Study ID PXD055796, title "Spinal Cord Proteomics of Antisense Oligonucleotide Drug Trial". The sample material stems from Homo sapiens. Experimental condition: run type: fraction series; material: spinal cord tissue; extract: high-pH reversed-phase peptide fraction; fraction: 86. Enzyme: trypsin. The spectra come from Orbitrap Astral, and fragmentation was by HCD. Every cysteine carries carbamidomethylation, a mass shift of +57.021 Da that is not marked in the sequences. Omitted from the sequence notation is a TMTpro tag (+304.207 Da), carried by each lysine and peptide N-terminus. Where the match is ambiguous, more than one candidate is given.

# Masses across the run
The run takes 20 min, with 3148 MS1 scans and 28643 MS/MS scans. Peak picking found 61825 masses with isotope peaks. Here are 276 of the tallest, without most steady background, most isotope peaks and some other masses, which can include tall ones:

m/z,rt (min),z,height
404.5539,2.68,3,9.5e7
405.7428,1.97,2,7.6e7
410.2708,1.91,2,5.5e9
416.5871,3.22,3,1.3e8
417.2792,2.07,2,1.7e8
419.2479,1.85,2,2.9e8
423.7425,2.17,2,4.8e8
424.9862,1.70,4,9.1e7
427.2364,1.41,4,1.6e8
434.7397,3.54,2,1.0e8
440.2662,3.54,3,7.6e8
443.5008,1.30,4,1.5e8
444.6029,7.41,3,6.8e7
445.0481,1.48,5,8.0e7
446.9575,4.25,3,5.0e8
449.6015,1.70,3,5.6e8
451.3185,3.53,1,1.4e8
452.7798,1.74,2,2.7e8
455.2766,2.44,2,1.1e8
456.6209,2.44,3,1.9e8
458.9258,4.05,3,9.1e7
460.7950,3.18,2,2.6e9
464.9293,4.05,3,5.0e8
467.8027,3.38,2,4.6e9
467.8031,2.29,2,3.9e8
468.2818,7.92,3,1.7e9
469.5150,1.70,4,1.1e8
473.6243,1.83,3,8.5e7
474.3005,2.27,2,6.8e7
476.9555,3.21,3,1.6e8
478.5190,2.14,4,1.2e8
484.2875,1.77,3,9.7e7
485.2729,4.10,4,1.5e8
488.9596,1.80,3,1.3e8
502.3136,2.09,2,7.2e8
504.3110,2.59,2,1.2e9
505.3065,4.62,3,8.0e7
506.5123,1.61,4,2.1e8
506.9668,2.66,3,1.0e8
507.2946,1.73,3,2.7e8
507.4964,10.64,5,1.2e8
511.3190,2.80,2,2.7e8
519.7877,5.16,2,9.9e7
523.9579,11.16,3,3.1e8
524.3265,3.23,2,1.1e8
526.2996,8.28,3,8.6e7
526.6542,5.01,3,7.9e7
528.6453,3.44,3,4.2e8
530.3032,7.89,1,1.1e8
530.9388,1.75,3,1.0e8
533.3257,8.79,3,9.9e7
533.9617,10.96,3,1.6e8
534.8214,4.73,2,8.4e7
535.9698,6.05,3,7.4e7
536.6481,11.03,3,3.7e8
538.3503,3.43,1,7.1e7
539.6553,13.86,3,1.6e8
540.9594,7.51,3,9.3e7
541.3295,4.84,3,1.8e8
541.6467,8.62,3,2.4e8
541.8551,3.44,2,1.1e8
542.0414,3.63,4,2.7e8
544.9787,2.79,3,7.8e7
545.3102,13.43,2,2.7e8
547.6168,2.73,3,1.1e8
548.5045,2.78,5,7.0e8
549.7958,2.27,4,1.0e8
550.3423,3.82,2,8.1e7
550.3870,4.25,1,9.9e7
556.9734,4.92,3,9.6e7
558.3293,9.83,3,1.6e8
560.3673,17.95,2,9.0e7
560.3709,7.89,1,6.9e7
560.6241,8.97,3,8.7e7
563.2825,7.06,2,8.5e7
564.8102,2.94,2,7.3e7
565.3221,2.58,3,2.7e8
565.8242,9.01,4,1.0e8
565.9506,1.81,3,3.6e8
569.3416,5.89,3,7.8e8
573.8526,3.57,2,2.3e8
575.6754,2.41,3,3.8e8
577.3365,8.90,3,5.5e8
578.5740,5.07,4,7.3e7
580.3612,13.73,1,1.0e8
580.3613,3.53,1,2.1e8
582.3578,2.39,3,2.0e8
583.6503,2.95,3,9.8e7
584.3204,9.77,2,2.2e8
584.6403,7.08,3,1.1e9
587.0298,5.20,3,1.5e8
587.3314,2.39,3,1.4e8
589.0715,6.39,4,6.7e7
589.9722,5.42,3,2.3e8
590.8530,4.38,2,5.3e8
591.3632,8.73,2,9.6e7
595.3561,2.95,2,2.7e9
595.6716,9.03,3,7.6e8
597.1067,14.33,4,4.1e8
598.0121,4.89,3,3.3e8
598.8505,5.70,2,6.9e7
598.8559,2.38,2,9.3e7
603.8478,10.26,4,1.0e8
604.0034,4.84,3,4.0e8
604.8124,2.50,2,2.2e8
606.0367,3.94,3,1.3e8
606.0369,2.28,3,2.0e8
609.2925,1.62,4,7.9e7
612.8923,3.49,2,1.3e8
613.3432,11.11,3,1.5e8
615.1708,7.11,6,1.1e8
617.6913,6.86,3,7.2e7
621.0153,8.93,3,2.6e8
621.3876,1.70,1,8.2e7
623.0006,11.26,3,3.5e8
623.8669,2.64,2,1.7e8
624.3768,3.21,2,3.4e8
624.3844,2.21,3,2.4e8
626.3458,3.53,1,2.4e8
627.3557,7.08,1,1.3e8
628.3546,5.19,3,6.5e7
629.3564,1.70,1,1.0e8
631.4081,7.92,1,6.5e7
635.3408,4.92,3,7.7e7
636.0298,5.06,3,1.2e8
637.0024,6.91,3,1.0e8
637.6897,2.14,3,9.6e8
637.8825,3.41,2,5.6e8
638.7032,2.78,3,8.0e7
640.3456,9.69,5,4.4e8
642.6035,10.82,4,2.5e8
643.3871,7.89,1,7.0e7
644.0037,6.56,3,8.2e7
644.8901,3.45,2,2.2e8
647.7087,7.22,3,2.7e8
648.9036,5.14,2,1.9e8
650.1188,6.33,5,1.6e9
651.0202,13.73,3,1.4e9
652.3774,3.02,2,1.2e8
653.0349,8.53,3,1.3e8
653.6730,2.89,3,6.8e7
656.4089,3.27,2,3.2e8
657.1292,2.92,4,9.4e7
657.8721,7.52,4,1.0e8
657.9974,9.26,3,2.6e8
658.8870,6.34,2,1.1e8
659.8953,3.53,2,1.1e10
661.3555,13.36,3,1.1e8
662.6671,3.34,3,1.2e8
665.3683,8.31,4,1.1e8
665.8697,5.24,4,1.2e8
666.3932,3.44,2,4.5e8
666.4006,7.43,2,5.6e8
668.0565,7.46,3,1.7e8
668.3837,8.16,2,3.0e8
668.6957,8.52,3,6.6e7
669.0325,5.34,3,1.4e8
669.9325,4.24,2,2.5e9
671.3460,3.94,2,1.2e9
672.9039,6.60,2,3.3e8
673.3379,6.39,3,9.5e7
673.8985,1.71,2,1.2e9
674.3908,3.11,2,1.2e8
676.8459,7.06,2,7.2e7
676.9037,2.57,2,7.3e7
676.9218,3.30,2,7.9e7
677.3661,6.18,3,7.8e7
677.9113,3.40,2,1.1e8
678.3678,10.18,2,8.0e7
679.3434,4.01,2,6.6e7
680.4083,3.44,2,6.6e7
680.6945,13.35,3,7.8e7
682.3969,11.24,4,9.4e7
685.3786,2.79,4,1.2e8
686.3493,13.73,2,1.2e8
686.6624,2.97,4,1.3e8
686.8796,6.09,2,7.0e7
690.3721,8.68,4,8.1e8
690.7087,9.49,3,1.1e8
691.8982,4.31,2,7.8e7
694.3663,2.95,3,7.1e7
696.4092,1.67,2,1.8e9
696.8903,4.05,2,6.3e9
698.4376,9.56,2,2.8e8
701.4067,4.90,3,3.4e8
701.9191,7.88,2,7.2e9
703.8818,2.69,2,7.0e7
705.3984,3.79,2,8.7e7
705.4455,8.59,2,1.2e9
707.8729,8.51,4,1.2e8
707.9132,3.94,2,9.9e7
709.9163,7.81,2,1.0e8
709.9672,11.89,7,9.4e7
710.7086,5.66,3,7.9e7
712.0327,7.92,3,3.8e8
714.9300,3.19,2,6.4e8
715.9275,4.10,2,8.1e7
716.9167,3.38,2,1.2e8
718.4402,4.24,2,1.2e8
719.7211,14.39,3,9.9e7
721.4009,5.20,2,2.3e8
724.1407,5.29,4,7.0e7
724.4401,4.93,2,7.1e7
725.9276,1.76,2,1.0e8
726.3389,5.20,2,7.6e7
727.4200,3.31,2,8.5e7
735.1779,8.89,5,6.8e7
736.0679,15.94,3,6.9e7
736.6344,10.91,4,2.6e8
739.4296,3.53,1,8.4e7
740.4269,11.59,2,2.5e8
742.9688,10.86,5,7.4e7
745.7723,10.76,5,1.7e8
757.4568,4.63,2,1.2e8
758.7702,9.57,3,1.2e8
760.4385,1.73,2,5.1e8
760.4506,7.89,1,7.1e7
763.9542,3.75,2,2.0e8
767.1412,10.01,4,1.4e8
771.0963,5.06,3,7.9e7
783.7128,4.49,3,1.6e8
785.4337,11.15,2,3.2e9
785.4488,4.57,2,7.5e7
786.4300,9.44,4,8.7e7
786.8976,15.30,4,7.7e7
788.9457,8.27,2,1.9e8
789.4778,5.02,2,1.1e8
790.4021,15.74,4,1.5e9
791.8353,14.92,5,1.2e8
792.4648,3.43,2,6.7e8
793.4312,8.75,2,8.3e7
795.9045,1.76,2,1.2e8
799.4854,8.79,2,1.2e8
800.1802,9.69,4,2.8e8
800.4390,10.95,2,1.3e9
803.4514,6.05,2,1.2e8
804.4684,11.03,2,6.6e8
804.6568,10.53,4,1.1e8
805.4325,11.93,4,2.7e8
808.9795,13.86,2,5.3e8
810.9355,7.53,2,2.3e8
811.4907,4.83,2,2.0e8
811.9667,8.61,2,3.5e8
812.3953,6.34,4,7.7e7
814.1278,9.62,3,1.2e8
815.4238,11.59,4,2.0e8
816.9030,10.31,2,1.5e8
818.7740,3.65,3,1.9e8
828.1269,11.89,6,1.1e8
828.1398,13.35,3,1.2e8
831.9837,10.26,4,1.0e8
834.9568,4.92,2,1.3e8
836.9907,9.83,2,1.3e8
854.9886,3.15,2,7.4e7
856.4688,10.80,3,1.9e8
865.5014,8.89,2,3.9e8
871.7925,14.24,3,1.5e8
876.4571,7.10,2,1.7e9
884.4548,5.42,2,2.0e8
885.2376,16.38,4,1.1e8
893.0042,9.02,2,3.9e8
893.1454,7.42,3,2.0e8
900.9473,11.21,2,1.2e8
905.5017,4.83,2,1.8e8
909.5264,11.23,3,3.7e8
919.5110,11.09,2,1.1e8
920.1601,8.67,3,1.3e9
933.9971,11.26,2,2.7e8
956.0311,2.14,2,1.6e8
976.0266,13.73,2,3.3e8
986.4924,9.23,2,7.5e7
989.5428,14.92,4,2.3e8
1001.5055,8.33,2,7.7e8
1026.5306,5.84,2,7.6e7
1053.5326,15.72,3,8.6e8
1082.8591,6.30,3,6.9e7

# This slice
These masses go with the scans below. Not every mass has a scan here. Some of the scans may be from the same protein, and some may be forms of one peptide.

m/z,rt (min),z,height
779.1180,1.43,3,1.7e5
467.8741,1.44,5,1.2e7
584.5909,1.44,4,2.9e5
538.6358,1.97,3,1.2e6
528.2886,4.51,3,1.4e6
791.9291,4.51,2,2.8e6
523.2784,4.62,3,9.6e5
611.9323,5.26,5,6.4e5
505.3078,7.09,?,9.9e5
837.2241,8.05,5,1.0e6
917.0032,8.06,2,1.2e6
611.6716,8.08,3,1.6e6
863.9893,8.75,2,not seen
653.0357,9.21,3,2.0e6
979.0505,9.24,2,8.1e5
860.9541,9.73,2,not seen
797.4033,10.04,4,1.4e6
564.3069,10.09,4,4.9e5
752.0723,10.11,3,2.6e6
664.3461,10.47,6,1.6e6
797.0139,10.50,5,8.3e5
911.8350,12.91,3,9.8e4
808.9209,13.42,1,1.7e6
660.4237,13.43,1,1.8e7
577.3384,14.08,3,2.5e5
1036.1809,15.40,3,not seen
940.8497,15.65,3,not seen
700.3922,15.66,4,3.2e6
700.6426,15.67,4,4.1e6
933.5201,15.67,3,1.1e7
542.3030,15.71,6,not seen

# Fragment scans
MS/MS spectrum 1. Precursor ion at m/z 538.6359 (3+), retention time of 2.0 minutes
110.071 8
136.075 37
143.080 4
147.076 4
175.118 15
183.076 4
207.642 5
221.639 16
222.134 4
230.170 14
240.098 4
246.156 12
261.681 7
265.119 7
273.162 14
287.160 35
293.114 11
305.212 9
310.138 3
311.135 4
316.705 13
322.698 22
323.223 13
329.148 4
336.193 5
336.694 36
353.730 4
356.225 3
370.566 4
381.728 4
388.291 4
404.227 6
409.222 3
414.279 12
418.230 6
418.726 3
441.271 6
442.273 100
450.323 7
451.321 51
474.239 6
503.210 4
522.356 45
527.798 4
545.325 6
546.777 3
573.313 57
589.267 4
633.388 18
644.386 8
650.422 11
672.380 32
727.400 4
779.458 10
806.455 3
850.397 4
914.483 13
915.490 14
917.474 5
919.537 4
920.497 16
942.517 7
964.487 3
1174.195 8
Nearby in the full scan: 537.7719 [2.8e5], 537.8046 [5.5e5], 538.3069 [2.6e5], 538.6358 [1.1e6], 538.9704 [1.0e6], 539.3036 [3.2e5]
Peak labels:
451.321	y1
522.356	y2
261.681	y2^2
650.422	y3
779.458	y4
942.517	y5
442.273	b1
221.639	b1^2
573.313	b2
287.160	b2^2
672.380	b3
336.694	b3^2
418.230	b4^2
964.487	b5
546.777	b6^2
633.388	y3-17
409.222	b4-18^2
414.279	a1
545.325	a2
644.386	a3
265.119	int(YE-28)
293.114	int(YE)
311.135	int(EQA-18)
329.148	int(EQA)
110.071	imm H
136.075	imm Y
305.212	cleaved tag
Ranking:
1. HMVYEQAK | very high, 99%

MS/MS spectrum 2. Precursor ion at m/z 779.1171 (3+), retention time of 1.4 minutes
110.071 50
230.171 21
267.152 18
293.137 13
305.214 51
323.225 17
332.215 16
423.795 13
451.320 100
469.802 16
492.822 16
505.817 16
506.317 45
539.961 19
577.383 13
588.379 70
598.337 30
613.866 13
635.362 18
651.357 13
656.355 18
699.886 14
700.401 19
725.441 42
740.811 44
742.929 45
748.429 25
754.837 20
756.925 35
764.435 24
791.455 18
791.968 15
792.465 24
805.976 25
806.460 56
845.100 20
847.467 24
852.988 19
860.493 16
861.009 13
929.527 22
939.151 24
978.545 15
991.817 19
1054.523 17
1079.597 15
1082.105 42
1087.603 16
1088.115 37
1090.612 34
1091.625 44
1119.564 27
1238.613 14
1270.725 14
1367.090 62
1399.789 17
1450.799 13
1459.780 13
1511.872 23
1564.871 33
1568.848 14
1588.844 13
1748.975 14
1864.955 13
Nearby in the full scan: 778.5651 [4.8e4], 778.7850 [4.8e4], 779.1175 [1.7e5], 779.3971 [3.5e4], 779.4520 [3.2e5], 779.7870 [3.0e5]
Peak labels:
451.320	y1
588.379	y2
725.441	y3
598.337	y7^2
506.317	b3^2
635.362	b5^2
699.886	b6^2
1511.872	b7
805.976	b8^2
110.071	imm H
305.214	cleaved tag
Ranking:
1. KHHEEEIVHHK | very high, 99%

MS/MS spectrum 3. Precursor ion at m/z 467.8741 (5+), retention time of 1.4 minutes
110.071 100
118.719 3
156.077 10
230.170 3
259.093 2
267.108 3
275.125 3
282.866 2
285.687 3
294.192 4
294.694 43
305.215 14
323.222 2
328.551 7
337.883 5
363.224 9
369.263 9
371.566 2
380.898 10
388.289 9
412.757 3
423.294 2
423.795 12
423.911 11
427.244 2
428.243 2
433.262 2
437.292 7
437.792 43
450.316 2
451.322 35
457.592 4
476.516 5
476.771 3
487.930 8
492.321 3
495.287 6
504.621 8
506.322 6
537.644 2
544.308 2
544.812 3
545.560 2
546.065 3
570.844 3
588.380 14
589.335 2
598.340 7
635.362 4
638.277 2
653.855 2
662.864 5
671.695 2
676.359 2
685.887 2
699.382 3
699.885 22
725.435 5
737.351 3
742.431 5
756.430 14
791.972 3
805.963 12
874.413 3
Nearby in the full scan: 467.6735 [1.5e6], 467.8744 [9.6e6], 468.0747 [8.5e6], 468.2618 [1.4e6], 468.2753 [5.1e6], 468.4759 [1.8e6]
Same neutral mass as scan 2, in a different charge state and at about the same time. Shared peaks include that scan's b3^2, b5^2, b6^2, b8^2, y1, y2, y3 and y7^2.
Peak labels:
451.322	y1
588.380	y2
294.694	y2^2
725.435	y3
363.224	y3^2
412.757	y4^2
598.340	y7^2
662.864	y8^2
487.930	y9^3
369.263	b1^2
437.792	b2^2
506.322	b3^2
337.883	b3^3
570.844	b4^2
380.898	b4^3
635.362	b5^2
423.911	b5^3
699.885	b6^2
756.430	b7^2
504.621	b7^3
805.963	b8^2
537.644	b8^3
589.335	y7-18^2
653.855	y8-18^2
259.093	int(EE)
267.108	int(HE)
275.125	int(HH)
110.071	imm H
305.215	cleaved tag
Ranking:
1. KHHEEEIVHHK | very high, 99%

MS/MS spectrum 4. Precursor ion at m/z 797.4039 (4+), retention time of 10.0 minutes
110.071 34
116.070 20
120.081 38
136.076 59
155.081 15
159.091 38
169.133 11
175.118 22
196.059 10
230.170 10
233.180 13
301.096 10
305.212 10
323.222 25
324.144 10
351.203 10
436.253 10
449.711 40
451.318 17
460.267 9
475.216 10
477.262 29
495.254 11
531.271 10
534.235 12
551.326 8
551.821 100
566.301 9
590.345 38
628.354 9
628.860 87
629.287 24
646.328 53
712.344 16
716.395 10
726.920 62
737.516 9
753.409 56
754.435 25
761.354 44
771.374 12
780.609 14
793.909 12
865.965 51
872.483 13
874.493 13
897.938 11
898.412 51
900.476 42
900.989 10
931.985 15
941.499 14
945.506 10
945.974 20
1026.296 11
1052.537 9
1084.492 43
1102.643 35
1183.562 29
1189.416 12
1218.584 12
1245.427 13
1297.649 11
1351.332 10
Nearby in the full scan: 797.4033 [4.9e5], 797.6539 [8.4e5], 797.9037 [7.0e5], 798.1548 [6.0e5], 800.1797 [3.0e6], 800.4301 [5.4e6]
Peak labels:
175.118	y1
460.267	y3
646.328	y5
761.354	y6
898.412	y7
449.711	y7^2
1084.492	y8
1183.562	y9
737.516	b1
1102.643	b4
551.821	b4^2
628.860	b6^2
726.920	b8^2
865.965	b10^2
945.974	b11^2
534.235	y8-17^2
155.081	int(PG)
324.144	int(WH)
351.203	int(PGPV)
475.216	int(PVYD)
629.287	int(PGPVYD)
110.071	imm H
136.076	imm Y
159.091	imm W
305.212	cleaved tag
Ranking:
1. KYSDPGPVYDCLVWHDGEVWR | very high, 99%

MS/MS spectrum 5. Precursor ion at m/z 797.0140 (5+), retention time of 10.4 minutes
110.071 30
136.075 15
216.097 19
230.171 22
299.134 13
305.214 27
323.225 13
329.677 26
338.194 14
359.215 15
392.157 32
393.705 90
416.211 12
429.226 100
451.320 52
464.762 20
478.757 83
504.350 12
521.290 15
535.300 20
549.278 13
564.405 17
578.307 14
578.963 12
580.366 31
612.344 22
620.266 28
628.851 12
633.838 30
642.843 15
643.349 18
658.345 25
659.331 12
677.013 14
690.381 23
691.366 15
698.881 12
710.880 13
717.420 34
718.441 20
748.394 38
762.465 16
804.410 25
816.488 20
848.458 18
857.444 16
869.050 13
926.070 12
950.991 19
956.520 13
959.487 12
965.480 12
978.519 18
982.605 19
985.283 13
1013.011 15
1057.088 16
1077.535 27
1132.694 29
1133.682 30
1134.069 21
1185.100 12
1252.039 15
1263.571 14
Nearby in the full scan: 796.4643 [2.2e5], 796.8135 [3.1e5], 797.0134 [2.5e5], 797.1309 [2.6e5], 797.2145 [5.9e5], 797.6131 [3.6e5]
Peak labels:
451.320	y1
580.366	y2
717.420	y3
359.215	y3^2
816.488	y4
691.366	y9^2
748.394	y11^2
1013.011	y15^2
1077.535	y16^2
1134.069	y17^2
521.290	b2
658.345	b3
329.677	b3^2
393.705	b4^2
857.444	b5
429.226	b5^2
956.520	b6
478.757	b6^2
535.300	b7^2
642.843	b9^2
978.519	b15^2
710.880	y10-18^2
633.838	b9-18^2
690.381	b10-18^2
848.458	b13-18^2
216.097	int(QS)
416.211	int(QSLS)
110.071	imm H
305.214	cleaved tag
643.349	b9^2 M+1
Ranking:
1. SEHQAVLQSLSQTIECLQQGGHEEGLVHEK isolated at M+1 | very high, 99%

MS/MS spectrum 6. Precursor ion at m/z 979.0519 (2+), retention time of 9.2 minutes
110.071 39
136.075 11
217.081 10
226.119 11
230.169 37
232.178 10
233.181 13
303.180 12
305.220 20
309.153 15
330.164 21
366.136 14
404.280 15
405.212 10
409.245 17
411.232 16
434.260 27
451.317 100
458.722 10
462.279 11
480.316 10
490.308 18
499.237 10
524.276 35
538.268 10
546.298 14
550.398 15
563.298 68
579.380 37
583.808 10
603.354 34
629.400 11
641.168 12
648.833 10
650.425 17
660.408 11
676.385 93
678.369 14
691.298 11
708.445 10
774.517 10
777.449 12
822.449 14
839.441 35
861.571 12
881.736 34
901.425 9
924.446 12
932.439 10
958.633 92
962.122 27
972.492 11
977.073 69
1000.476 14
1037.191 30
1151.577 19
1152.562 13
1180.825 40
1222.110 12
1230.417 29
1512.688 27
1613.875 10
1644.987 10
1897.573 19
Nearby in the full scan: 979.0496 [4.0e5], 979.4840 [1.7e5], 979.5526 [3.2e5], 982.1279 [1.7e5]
Peak labels:
451.317	y1
550.398	y2
861.571	y5
958.633	y6
434.260	b1
563.298	b2
676.385	b3
839.441	b4
409.245	int(PPIT)
136.075	imm Y
Ranking:
1. EELYCPPITVK | very high, 99%

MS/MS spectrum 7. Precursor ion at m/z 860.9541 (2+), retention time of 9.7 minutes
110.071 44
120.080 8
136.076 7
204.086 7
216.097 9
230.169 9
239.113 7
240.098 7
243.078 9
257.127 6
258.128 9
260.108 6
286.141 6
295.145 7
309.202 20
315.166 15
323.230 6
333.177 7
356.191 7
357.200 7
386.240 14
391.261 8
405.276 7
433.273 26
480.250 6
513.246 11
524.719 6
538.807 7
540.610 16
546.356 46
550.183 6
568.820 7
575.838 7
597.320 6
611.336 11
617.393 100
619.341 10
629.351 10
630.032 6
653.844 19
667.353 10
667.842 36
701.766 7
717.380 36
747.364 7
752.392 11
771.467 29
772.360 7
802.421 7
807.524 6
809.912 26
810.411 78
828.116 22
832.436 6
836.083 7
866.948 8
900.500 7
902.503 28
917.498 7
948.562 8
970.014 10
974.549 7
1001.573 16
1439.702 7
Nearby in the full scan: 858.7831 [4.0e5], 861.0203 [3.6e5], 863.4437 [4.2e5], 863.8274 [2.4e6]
Peak labels:
333.177	y3
433.273	b1
546.356	b2
617.393	b3
771.467	b5
902.503	b6
1001.573	b7
315.166	y3-18
405.276	a1
356.191	int(VQQ)
513.246	int(PGMVQ)
Ranking:
1. QLAPGMVQQMQSV | very high, 99%

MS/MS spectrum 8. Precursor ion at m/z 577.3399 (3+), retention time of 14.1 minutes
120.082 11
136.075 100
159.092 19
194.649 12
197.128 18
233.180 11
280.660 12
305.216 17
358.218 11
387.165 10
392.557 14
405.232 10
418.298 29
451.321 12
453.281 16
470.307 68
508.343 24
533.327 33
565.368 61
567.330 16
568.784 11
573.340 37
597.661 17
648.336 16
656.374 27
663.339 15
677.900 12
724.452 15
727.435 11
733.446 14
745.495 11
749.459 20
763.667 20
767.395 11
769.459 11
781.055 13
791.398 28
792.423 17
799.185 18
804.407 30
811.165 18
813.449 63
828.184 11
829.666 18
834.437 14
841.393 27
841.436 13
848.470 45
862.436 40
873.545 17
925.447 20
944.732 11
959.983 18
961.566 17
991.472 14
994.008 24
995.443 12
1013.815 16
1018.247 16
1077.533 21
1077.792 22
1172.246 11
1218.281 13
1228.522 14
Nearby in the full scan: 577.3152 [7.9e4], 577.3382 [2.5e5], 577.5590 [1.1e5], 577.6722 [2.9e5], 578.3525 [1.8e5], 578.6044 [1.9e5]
Peak labels:
470.307	y4
656.374	y6
769.459	y7
418.298	b1
533.327	b2
733.446	b4
848.470	b5
961.566	b6
453.281	y4-17
567.330	y5-18
305.216	cleaved tag
Ranking:
1. LDVTDLLADPVVR | very high, 98%

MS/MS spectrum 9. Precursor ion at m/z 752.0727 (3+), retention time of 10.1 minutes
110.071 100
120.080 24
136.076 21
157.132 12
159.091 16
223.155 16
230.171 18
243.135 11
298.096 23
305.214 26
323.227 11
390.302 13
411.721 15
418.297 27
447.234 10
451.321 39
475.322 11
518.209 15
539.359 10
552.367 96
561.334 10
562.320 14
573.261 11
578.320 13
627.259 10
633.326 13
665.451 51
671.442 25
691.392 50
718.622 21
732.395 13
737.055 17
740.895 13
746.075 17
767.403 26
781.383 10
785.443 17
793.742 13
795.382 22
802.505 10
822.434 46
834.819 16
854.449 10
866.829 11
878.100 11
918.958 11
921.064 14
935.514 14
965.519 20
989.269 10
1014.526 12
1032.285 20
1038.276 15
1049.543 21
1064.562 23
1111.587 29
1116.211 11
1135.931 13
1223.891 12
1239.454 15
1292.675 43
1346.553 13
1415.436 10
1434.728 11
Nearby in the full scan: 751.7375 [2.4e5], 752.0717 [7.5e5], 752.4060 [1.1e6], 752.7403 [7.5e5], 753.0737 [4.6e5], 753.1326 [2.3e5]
Peak labels:
451.321	y1
552.367	y2
665.451	y3
802.505	y4
918.958	y13^2
418.297	b1
475.322	b2
691.392	b4
822.434	b5
935.514	b6
1064.562	b7
1292.675	b9
795.382	b11^2
390.302	a1
746.075	precursor-18^3
243.135	int(LE)
298.096	int(CH)
110.071	imm H
305.214	cleaved tag
Ranking:
1. IGTDMLELDCHITK | very high, 99%

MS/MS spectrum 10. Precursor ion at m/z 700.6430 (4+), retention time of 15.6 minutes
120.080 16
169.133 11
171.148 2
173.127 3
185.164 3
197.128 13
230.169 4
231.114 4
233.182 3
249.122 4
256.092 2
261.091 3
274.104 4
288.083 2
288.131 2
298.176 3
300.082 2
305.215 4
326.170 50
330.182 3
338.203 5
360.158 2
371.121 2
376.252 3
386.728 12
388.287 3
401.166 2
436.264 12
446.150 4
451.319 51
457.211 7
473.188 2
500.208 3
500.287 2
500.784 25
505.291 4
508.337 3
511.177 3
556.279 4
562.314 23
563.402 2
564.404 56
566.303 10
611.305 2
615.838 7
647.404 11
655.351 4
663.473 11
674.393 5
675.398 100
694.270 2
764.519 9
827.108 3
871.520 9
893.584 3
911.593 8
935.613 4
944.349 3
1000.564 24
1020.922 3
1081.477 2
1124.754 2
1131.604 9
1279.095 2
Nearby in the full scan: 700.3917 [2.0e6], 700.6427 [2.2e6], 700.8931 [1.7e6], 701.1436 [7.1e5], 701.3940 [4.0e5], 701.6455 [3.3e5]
Peak labels:
451.319	y1
564.404	y2
663.473	y3
764.519	y4
911.593	y5
376.252	b1
505.291	b2
562.314	b3
675.398	b4
871.520	b6
1000.564	b7
1131.604	b8
893.584	y5-18
647.404	a4
169.133	int(PV-28)
197.128	int(PV)
231.114	int(FT-18)
249.122	int(FT)
256.092	int(DSA-18)
261.091	int(EM)
274.104	int(DSA)
288.083	int(GDD)
326.170	int(PVE)
330.182	int(MVV)
360.158	int(VEM)
401.166	int(IGDD)
457.211	int(PVEM)
556.279	int(PVEMV)
655.351	int(PVEMVV)
120.080	imm F
305.215	cleaved tag
Ranking:
1. AEGIPVEMVVIGDDSAFTVLK isolated at M+1 | very high, 99%

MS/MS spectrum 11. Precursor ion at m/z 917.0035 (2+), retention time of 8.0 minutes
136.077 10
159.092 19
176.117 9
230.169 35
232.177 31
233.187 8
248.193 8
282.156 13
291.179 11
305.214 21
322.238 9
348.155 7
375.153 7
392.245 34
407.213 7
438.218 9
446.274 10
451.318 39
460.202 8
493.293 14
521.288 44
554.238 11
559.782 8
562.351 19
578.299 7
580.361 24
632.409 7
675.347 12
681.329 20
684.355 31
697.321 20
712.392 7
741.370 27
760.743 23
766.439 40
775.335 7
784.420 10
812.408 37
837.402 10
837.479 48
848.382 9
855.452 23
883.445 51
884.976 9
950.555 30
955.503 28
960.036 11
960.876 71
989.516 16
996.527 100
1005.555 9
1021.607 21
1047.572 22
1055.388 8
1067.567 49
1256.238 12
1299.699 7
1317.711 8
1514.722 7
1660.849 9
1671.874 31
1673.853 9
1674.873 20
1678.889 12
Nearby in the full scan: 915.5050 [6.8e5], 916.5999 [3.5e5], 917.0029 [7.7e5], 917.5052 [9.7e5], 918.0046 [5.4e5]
Peak labels:
451.318	y1
580.361	y2
766.439	y3
837.479	y4
950.555	y5
392.245	b1
521.288	b2
684.355	b3
741.370	b4
812.408	b5
883.445	b6
996.527	b7
1067.567	b8
562.351	y2-18
493.293	a2
855.452	a6
136.077	imm Y
159.092	imm W
305.214	cleaved tag
Ranking:
1. SEYGAALAWEK | very high, 99%

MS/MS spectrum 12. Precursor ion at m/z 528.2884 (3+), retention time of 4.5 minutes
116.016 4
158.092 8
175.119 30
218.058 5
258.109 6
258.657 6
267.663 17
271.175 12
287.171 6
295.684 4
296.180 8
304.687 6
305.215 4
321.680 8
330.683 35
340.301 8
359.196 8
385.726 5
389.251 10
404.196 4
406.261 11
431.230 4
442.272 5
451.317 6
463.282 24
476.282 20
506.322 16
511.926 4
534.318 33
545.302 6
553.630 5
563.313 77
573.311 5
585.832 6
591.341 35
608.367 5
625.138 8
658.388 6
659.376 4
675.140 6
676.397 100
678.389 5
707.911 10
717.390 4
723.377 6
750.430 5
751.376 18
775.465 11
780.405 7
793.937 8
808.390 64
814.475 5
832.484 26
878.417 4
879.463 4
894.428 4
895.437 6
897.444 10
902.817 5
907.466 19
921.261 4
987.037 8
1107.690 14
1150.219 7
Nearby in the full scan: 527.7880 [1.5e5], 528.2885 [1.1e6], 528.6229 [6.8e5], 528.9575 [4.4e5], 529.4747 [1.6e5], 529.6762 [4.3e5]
Peak labels:
175.119	y1
389.251	y3
476.282	y4
563.313	y5
676.397	y6
775.465	y7
832.484	y8
406.261	b1
463.282	b2
534.318	b3
591.341	b4
751.376	b5
808.390	b6
907.466	b7
158.092	y1-17
271.175	y2-17
545.302	y5-18
658.388	y6-18
659.376	y6-17
814.475	y8-18
506.322	a3
723.377	a5
879.463	a7
218.058	int(GC)
305.215	cleaved tag
Ranking:
1. TGAGCGVLSSTLR | very high, 99%

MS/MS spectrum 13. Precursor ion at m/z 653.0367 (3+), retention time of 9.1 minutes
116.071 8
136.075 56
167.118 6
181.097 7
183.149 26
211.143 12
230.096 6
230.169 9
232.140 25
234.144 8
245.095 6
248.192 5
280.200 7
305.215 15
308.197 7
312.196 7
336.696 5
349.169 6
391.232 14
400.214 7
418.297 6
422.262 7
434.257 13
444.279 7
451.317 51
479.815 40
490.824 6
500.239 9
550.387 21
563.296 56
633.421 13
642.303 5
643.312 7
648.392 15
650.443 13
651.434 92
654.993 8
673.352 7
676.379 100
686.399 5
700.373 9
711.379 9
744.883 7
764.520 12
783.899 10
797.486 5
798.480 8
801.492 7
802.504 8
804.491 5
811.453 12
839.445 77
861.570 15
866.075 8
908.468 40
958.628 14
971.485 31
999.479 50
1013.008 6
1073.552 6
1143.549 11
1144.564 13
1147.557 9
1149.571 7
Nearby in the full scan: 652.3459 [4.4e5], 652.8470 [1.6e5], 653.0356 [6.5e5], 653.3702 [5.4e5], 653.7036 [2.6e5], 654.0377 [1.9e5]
Same neutral mass as scan 6, at another charge and at about the same time. The peaks in common include that scan's b1, b2, b3, b4, y1, y2, y5 and y6.
Peak labels:
451.317	y1
550.387	y2
651.434	y3
764.520	y4
861.570	y5
958.628	y6
479.815	y6^2
434.257	b1
563.296	b2
676.379	b3
839.445	b4
999.479	b5
633.421	y3-18
648.392	a3
811.453	a4
971.485	a5
183.149	int(PI-28)
211.143	int(PI)
308.197	int(PPI)
136.075	imm Y
305.215	cleaved tag
Ranking:
1. EELYCPPITVK | very high, 99%

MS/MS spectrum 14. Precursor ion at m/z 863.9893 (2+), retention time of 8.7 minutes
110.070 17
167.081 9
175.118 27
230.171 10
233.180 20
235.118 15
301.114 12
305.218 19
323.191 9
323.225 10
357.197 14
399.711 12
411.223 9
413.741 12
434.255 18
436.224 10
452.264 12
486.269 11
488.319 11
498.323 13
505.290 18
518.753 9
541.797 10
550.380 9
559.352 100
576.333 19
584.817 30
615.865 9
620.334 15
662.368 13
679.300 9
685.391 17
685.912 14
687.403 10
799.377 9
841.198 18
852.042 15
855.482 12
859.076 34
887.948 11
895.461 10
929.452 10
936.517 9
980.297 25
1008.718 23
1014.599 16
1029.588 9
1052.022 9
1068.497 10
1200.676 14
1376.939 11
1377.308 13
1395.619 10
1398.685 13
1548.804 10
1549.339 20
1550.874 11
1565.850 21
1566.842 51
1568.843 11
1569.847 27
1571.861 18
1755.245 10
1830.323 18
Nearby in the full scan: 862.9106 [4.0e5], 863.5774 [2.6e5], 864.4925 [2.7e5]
Peak labels:
175.118	y1
488.319	y4
559.352	y5
1014.599	y9
434.255	b1
505.290	b2
576.333	b3
584.817	b8^2
620.334	b9^2
855.482	precursor-17^2
301.114	int(NDA)
110.070	imm H
Ranking:
1. EAAHLLNDALSIR | very high, 99%

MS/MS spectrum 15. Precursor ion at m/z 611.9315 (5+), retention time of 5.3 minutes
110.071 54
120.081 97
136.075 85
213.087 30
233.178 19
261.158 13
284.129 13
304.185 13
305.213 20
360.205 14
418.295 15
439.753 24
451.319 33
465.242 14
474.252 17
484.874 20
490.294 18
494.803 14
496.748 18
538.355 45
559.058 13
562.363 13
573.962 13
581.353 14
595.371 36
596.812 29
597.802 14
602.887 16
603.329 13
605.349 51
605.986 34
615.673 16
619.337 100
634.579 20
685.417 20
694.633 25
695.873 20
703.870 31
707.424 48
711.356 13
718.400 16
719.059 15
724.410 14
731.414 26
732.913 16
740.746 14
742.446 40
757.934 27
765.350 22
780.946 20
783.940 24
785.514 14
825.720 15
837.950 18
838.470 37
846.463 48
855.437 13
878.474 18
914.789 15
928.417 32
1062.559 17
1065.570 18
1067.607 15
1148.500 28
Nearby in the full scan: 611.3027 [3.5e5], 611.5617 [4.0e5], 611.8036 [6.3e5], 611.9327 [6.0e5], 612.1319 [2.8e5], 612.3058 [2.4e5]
Peak labels: -
Ranking: none found

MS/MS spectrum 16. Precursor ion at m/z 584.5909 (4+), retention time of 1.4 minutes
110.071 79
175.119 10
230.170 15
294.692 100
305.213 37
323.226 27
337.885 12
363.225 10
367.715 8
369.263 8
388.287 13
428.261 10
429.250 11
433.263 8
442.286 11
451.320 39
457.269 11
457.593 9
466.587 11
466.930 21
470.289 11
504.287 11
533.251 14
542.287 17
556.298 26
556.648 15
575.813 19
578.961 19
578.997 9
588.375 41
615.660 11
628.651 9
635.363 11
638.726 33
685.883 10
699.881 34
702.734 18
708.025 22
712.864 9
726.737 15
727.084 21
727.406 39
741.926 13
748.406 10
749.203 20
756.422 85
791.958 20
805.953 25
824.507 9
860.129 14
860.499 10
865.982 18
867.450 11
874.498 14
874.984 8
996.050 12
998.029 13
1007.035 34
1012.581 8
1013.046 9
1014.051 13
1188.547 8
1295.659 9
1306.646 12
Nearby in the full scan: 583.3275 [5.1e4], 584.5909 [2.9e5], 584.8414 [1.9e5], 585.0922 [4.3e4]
The same neutral mass as scan 3, at another charge and at about the same time. Recurring here: that scan's b5^2, b6^2, b7^2, b8^2, y1, y2, y2^2 and y3^2.
Peak labels:
451.320	y1
588.375	y2
294.692	y2^2
363.225	y3^2
824.507	y4
369.263	b1^2
337.885	b3^3
635.363	b5^2
699.881	b6^2
466.930	b6^3
756.422	b7^2
805.953	b8^2
874.498	b9^2
865.982	b9-17^2
110.071	imm H
305.213	cleaved tag
Ranking:
1. KHHEEEIVHHK | very high, 99%

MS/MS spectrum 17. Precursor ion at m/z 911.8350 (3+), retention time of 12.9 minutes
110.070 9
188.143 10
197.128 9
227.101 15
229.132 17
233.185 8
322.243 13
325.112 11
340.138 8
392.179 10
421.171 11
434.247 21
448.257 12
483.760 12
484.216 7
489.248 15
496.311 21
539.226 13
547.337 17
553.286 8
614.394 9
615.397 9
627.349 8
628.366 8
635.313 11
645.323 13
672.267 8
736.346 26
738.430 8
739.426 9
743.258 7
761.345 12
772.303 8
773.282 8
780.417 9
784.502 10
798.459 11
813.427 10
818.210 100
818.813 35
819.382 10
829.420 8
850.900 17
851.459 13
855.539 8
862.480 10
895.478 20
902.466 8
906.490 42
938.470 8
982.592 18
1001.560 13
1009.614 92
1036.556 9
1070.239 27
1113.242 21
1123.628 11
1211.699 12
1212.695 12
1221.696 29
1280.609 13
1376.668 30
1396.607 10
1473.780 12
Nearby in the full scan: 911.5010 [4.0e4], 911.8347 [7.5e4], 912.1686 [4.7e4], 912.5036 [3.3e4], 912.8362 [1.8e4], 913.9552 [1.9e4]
Peak labels:
614.394	y6
784.502	y8
855.539	y9
1009.614	y11
1221.696	y13
739.426	b4
895.478	b6-18
902.466	b14-17^2
615.397	y6 M+1
Ranking:
1. ASYISSARLEQ(+0.98)PDPGAVAAAAILR isolated at M+1 | moderate, 70%
2. none of these | very low, 30%

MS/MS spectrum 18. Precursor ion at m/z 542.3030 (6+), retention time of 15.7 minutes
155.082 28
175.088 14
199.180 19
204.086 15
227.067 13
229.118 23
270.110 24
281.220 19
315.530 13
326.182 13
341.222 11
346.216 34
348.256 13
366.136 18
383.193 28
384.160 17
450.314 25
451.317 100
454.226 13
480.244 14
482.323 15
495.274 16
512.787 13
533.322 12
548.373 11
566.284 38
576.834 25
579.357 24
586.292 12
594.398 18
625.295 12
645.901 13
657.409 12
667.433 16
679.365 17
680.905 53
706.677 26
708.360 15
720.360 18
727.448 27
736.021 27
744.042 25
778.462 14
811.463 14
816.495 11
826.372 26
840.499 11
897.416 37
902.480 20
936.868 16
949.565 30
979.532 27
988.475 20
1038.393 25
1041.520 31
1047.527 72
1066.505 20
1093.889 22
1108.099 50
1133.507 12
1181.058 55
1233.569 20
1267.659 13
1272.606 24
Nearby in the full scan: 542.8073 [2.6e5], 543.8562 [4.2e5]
Peak labels:
451.317	y1
1267.659	b9
Ranking:
1. ITFTGEADQAPGVEPGDIVLLLQEK | low, 60%
2. none of these | low, 40%

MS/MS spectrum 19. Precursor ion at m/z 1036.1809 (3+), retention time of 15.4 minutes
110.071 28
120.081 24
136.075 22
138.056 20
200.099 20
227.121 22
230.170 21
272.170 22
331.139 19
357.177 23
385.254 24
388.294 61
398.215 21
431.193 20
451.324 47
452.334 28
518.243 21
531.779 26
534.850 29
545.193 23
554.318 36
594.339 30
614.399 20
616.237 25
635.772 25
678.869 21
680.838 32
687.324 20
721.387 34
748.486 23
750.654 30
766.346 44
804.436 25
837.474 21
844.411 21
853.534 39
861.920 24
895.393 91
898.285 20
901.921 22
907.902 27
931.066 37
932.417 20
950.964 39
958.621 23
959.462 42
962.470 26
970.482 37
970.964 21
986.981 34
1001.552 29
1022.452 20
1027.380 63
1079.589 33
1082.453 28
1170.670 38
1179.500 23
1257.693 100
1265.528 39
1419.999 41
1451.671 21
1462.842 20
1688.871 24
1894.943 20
Peak labels:
272.170	y2
385.254	y3
1170.670	y11
1257.693	y12
766.346	b3
895.393	b4
Ranking:
1. DCWEEGPQLDNSISGLAACVLTLPR isolated at M+1 | high, 90%

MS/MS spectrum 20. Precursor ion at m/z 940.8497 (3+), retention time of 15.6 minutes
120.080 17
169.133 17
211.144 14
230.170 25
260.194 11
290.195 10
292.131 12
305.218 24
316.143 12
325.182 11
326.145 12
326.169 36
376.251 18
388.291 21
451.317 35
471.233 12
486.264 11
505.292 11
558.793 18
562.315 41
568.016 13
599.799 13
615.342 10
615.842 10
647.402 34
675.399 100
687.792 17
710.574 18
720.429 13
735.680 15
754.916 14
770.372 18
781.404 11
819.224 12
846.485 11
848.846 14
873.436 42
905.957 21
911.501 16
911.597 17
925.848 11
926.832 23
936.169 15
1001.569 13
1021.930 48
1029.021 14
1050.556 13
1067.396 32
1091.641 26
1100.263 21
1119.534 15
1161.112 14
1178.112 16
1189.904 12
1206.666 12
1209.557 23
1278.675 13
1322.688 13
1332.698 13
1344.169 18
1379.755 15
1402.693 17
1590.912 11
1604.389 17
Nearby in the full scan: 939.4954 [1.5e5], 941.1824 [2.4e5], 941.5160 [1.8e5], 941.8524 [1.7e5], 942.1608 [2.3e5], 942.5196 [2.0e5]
Peak labels:
451.317	y1
1206.666	y8
376.251	b1
505.292	b2
562.315	b3
675.399	b4
647.402	a4
326.169	int(PVE)
120.080	imm F
Ranking:
1. AEGIPVEMVVIGDDSAFTVLK + a sodium ion in place of a proton (+21.982 Da) (site open) | low, 40%
2. none of these | low, 60%

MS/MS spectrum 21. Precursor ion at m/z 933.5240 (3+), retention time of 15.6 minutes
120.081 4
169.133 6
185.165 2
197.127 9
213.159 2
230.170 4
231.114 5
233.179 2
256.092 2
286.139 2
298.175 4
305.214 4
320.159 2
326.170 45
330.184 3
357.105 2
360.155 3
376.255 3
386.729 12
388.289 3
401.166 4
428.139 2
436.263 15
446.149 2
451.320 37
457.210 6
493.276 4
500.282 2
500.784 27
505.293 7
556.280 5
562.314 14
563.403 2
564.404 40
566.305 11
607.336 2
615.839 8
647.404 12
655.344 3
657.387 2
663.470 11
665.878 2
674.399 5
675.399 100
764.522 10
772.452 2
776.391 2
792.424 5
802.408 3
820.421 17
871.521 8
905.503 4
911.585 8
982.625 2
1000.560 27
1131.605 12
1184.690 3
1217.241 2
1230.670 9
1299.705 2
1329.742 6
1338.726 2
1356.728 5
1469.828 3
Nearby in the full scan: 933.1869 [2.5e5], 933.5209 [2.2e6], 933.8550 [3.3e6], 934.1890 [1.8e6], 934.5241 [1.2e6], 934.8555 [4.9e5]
Peak labels:
451.320	y1
564.404	y2
663.470	y3
764.522	y4
911.585	y5
982.625	y6
1184.690	y8
1299.705	y9
1356.728	y10
1469.828	y11
376.255	b1
505.293	b2
562.314	b3
675.399	b4
772.452	b5
871.521	b6
1000.560	b7
1131.605	b8
1230.670	b9
1329.742	b10
1338.726	y10-18
657.387	b4-18
647.404	a4
169.133	int(PV-28)
185.165	int(VI-28)
197.127	int(PV)
213.159	int(VI)
231.114	int(MV)
286.139	int(IGD)
320.159	int(AFT)
326.170	int(PVE)
330.184	int(MVV)
360.155	int(VEM)
401.166	int(IGDD)
457.210	int(PVEM)
556.280	int(PVEMV)
655.344	int(PVEMVV)
120.081	imm F
305.214	cleaved tag
Ranking:
1. AEGIPVEMVVIGDDSAFTVLK | very high, 99%

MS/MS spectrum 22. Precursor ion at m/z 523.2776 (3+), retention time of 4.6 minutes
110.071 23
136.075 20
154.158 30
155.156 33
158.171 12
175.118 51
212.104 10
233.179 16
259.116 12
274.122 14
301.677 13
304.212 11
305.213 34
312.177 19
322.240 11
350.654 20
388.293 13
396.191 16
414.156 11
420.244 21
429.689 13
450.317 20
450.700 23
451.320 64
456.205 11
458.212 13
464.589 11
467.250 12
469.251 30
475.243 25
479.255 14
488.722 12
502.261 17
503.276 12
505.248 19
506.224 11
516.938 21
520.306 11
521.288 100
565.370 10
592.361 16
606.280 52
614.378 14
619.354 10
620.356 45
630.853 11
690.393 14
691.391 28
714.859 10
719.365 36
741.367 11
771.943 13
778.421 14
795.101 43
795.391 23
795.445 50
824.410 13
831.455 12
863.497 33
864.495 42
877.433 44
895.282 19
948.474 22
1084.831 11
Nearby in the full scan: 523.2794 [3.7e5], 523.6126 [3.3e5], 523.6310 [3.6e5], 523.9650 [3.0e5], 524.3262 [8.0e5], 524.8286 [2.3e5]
Peak labels:
175.118	y1
312.177	y2
475.243	y3
606.280	y4
719.365	y5
877.433	y7
948.474	y8
420.244	b1
521.288	b2
620.356	b3
691.391	b4
778.421	b5
458.212	y3-17
503.276	b2-18
831.455	b6-18
592.361	a3
110.071	imm H
136.075	imm Y
305.213	cleaved tag
Ranking:
1. DTVASALMYHR | very high, 99%

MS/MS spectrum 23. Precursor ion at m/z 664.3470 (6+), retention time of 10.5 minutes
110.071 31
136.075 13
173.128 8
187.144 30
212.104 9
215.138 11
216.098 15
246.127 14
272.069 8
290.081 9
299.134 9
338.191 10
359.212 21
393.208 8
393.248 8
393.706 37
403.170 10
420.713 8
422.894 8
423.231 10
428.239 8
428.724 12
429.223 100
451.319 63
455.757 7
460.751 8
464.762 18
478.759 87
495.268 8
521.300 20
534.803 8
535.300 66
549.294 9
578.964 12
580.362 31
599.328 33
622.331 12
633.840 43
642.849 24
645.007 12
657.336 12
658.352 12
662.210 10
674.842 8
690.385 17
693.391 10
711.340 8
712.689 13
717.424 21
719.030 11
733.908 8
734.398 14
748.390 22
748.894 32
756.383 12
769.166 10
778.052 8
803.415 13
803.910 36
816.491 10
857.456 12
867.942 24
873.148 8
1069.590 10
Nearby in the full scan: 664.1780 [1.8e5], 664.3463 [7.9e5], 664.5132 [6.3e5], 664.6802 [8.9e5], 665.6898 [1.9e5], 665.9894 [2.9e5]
Peak labels:
451.319	y1
580.362	y2
717.424	y3
359.212	y3^2
816.491	y4
748.390	y11^2
622.331	y14^3
756.383	y17^3
658.352	b3
393.706	b4^2
857.456	b5
429.223	b5^2
478.759	b6^2
1069.590	b7
535.300	b7^2
599.328	b8^2
642.849	b9^2
803.415	y12-18^2
803.910	y12-17^2
867.942	y13-17^2
420.713	b5-17^2
633.840	b9-18^2
690.385	b10-18^2
733.908	b11-18^2
734.398	b11-17^2
187.144	int(TI-28)
215.138	int(TI)
216.098	int(QS)
272.069	int(EC-18)
290.081	int(EC)
110.071	imm H
748.894	y11^2 M+1
Ranking:
1. SEHQAVLQSLSQTIECLQQGGHEEGLVHEK isolated at M+1 | high, 90%

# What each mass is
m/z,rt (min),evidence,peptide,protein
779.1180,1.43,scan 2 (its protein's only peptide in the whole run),KHHEEEIVHHK,ATP5IF1 (rests on one peptide)
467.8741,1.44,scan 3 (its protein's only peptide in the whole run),KHHEEEIVHHK,ATP5IF1 (rests on one peptide)
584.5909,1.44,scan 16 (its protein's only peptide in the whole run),KHHEEEIVHHK,ATP5IF1 (rests on one peptide)
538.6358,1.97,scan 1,HMVYEQAK,NIBAN2
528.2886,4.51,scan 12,TGAGCGVLSSTLR,RNH1
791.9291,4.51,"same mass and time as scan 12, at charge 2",TGAGCGVLSSTLR,RNH1
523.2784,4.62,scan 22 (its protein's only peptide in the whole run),DTVASALMYHR,KLHL22 (rests on one peptide)
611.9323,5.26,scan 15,unlabelled,-
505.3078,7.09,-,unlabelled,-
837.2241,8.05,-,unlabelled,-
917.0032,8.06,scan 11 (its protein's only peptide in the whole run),SEYGAALAWEK,C6 (rests on one peptide)
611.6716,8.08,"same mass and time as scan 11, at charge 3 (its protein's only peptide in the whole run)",SEYGAALAWEK,C6 (rests on one peptide)
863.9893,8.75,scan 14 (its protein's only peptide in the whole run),EAAHLLNDALSIR,KLC4 (rests on one peptide)
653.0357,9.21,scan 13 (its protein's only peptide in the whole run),EELYCPPITVK,DYSF (rests on one peptide)
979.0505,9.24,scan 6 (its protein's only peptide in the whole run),EELYCPPITVK,DYSF (rests on one peptide)
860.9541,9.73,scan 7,QLAPGMVQQMQSV,DNAJA2
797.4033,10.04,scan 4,KYSDPGPVYDCLVWHDGEVWR,TPP2
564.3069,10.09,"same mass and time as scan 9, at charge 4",IGTDMLELDCHITK,GDPD1
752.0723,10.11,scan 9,IGTDMLELDCHITK,GDPD1
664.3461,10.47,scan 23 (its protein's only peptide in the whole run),SEHQAVLQSLSQTIECLQQGGHEEGLVHEK isolated at M+1,KLC4 (rests on one peptide)
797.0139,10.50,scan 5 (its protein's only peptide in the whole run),SEHQAVLQSLSQTIECLQQGGHEEGLVHEK isolated at M+1,KLC4 (rests on one peptide)
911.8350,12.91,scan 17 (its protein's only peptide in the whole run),ASYISSARLEQ(+0.98)PDPGAVAAAAILR isolated at M+1 (uncertain),"TKFC, if the peptide is right (rests on one peptide)"
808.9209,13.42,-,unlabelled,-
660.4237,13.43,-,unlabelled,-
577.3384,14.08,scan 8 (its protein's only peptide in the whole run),LDVTDLLADPVVR,SCD5 (rests on one peptide)
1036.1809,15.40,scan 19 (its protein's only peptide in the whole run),DCWEEGPQLDNSISGLAACVLTLPR isolated at M+1,KLHL22 (rests on one peptide)
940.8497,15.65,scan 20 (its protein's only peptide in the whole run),AEGIPVEMVVIGDDSAFTVLK with a sodium ion in place of a proton (+21.982 Da) (unlocalised) (only a guess),"TKFC, if the peptide is right (rests on one peptide)"
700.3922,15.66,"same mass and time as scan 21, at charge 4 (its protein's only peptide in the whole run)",AEGIPVEMVVIGDDSAFTVLK,TKFC (rests on one peptide)
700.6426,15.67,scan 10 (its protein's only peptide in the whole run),AEGIPVEMVVIGDDSAFTVLK isolated at M+1,TKFC (rests on one peptide)
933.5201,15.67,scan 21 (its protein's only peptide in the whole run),AEGIPVEMVVIGDDSAFTVLK,TKFC (rests on one peptide)
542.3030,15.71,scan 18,ITFTGEADQAPGVEPGDIVLLLQEK (uncertain),"DNAJA2, if the peptide is right"

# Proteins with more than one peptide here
- Scans 5, 14 and 23: 2 peptides of Kinesin light chain 4 (KLC4, Q9NSK0). These scans cover residues 38-67 and 271-283 of its 619 residues.
- Scans 19 and 22: 2 peptides of Kelch-like protein 22 (KLHL22, Q53GT1). These scans cover residues 268-278 and 571-595 of its 634 residues.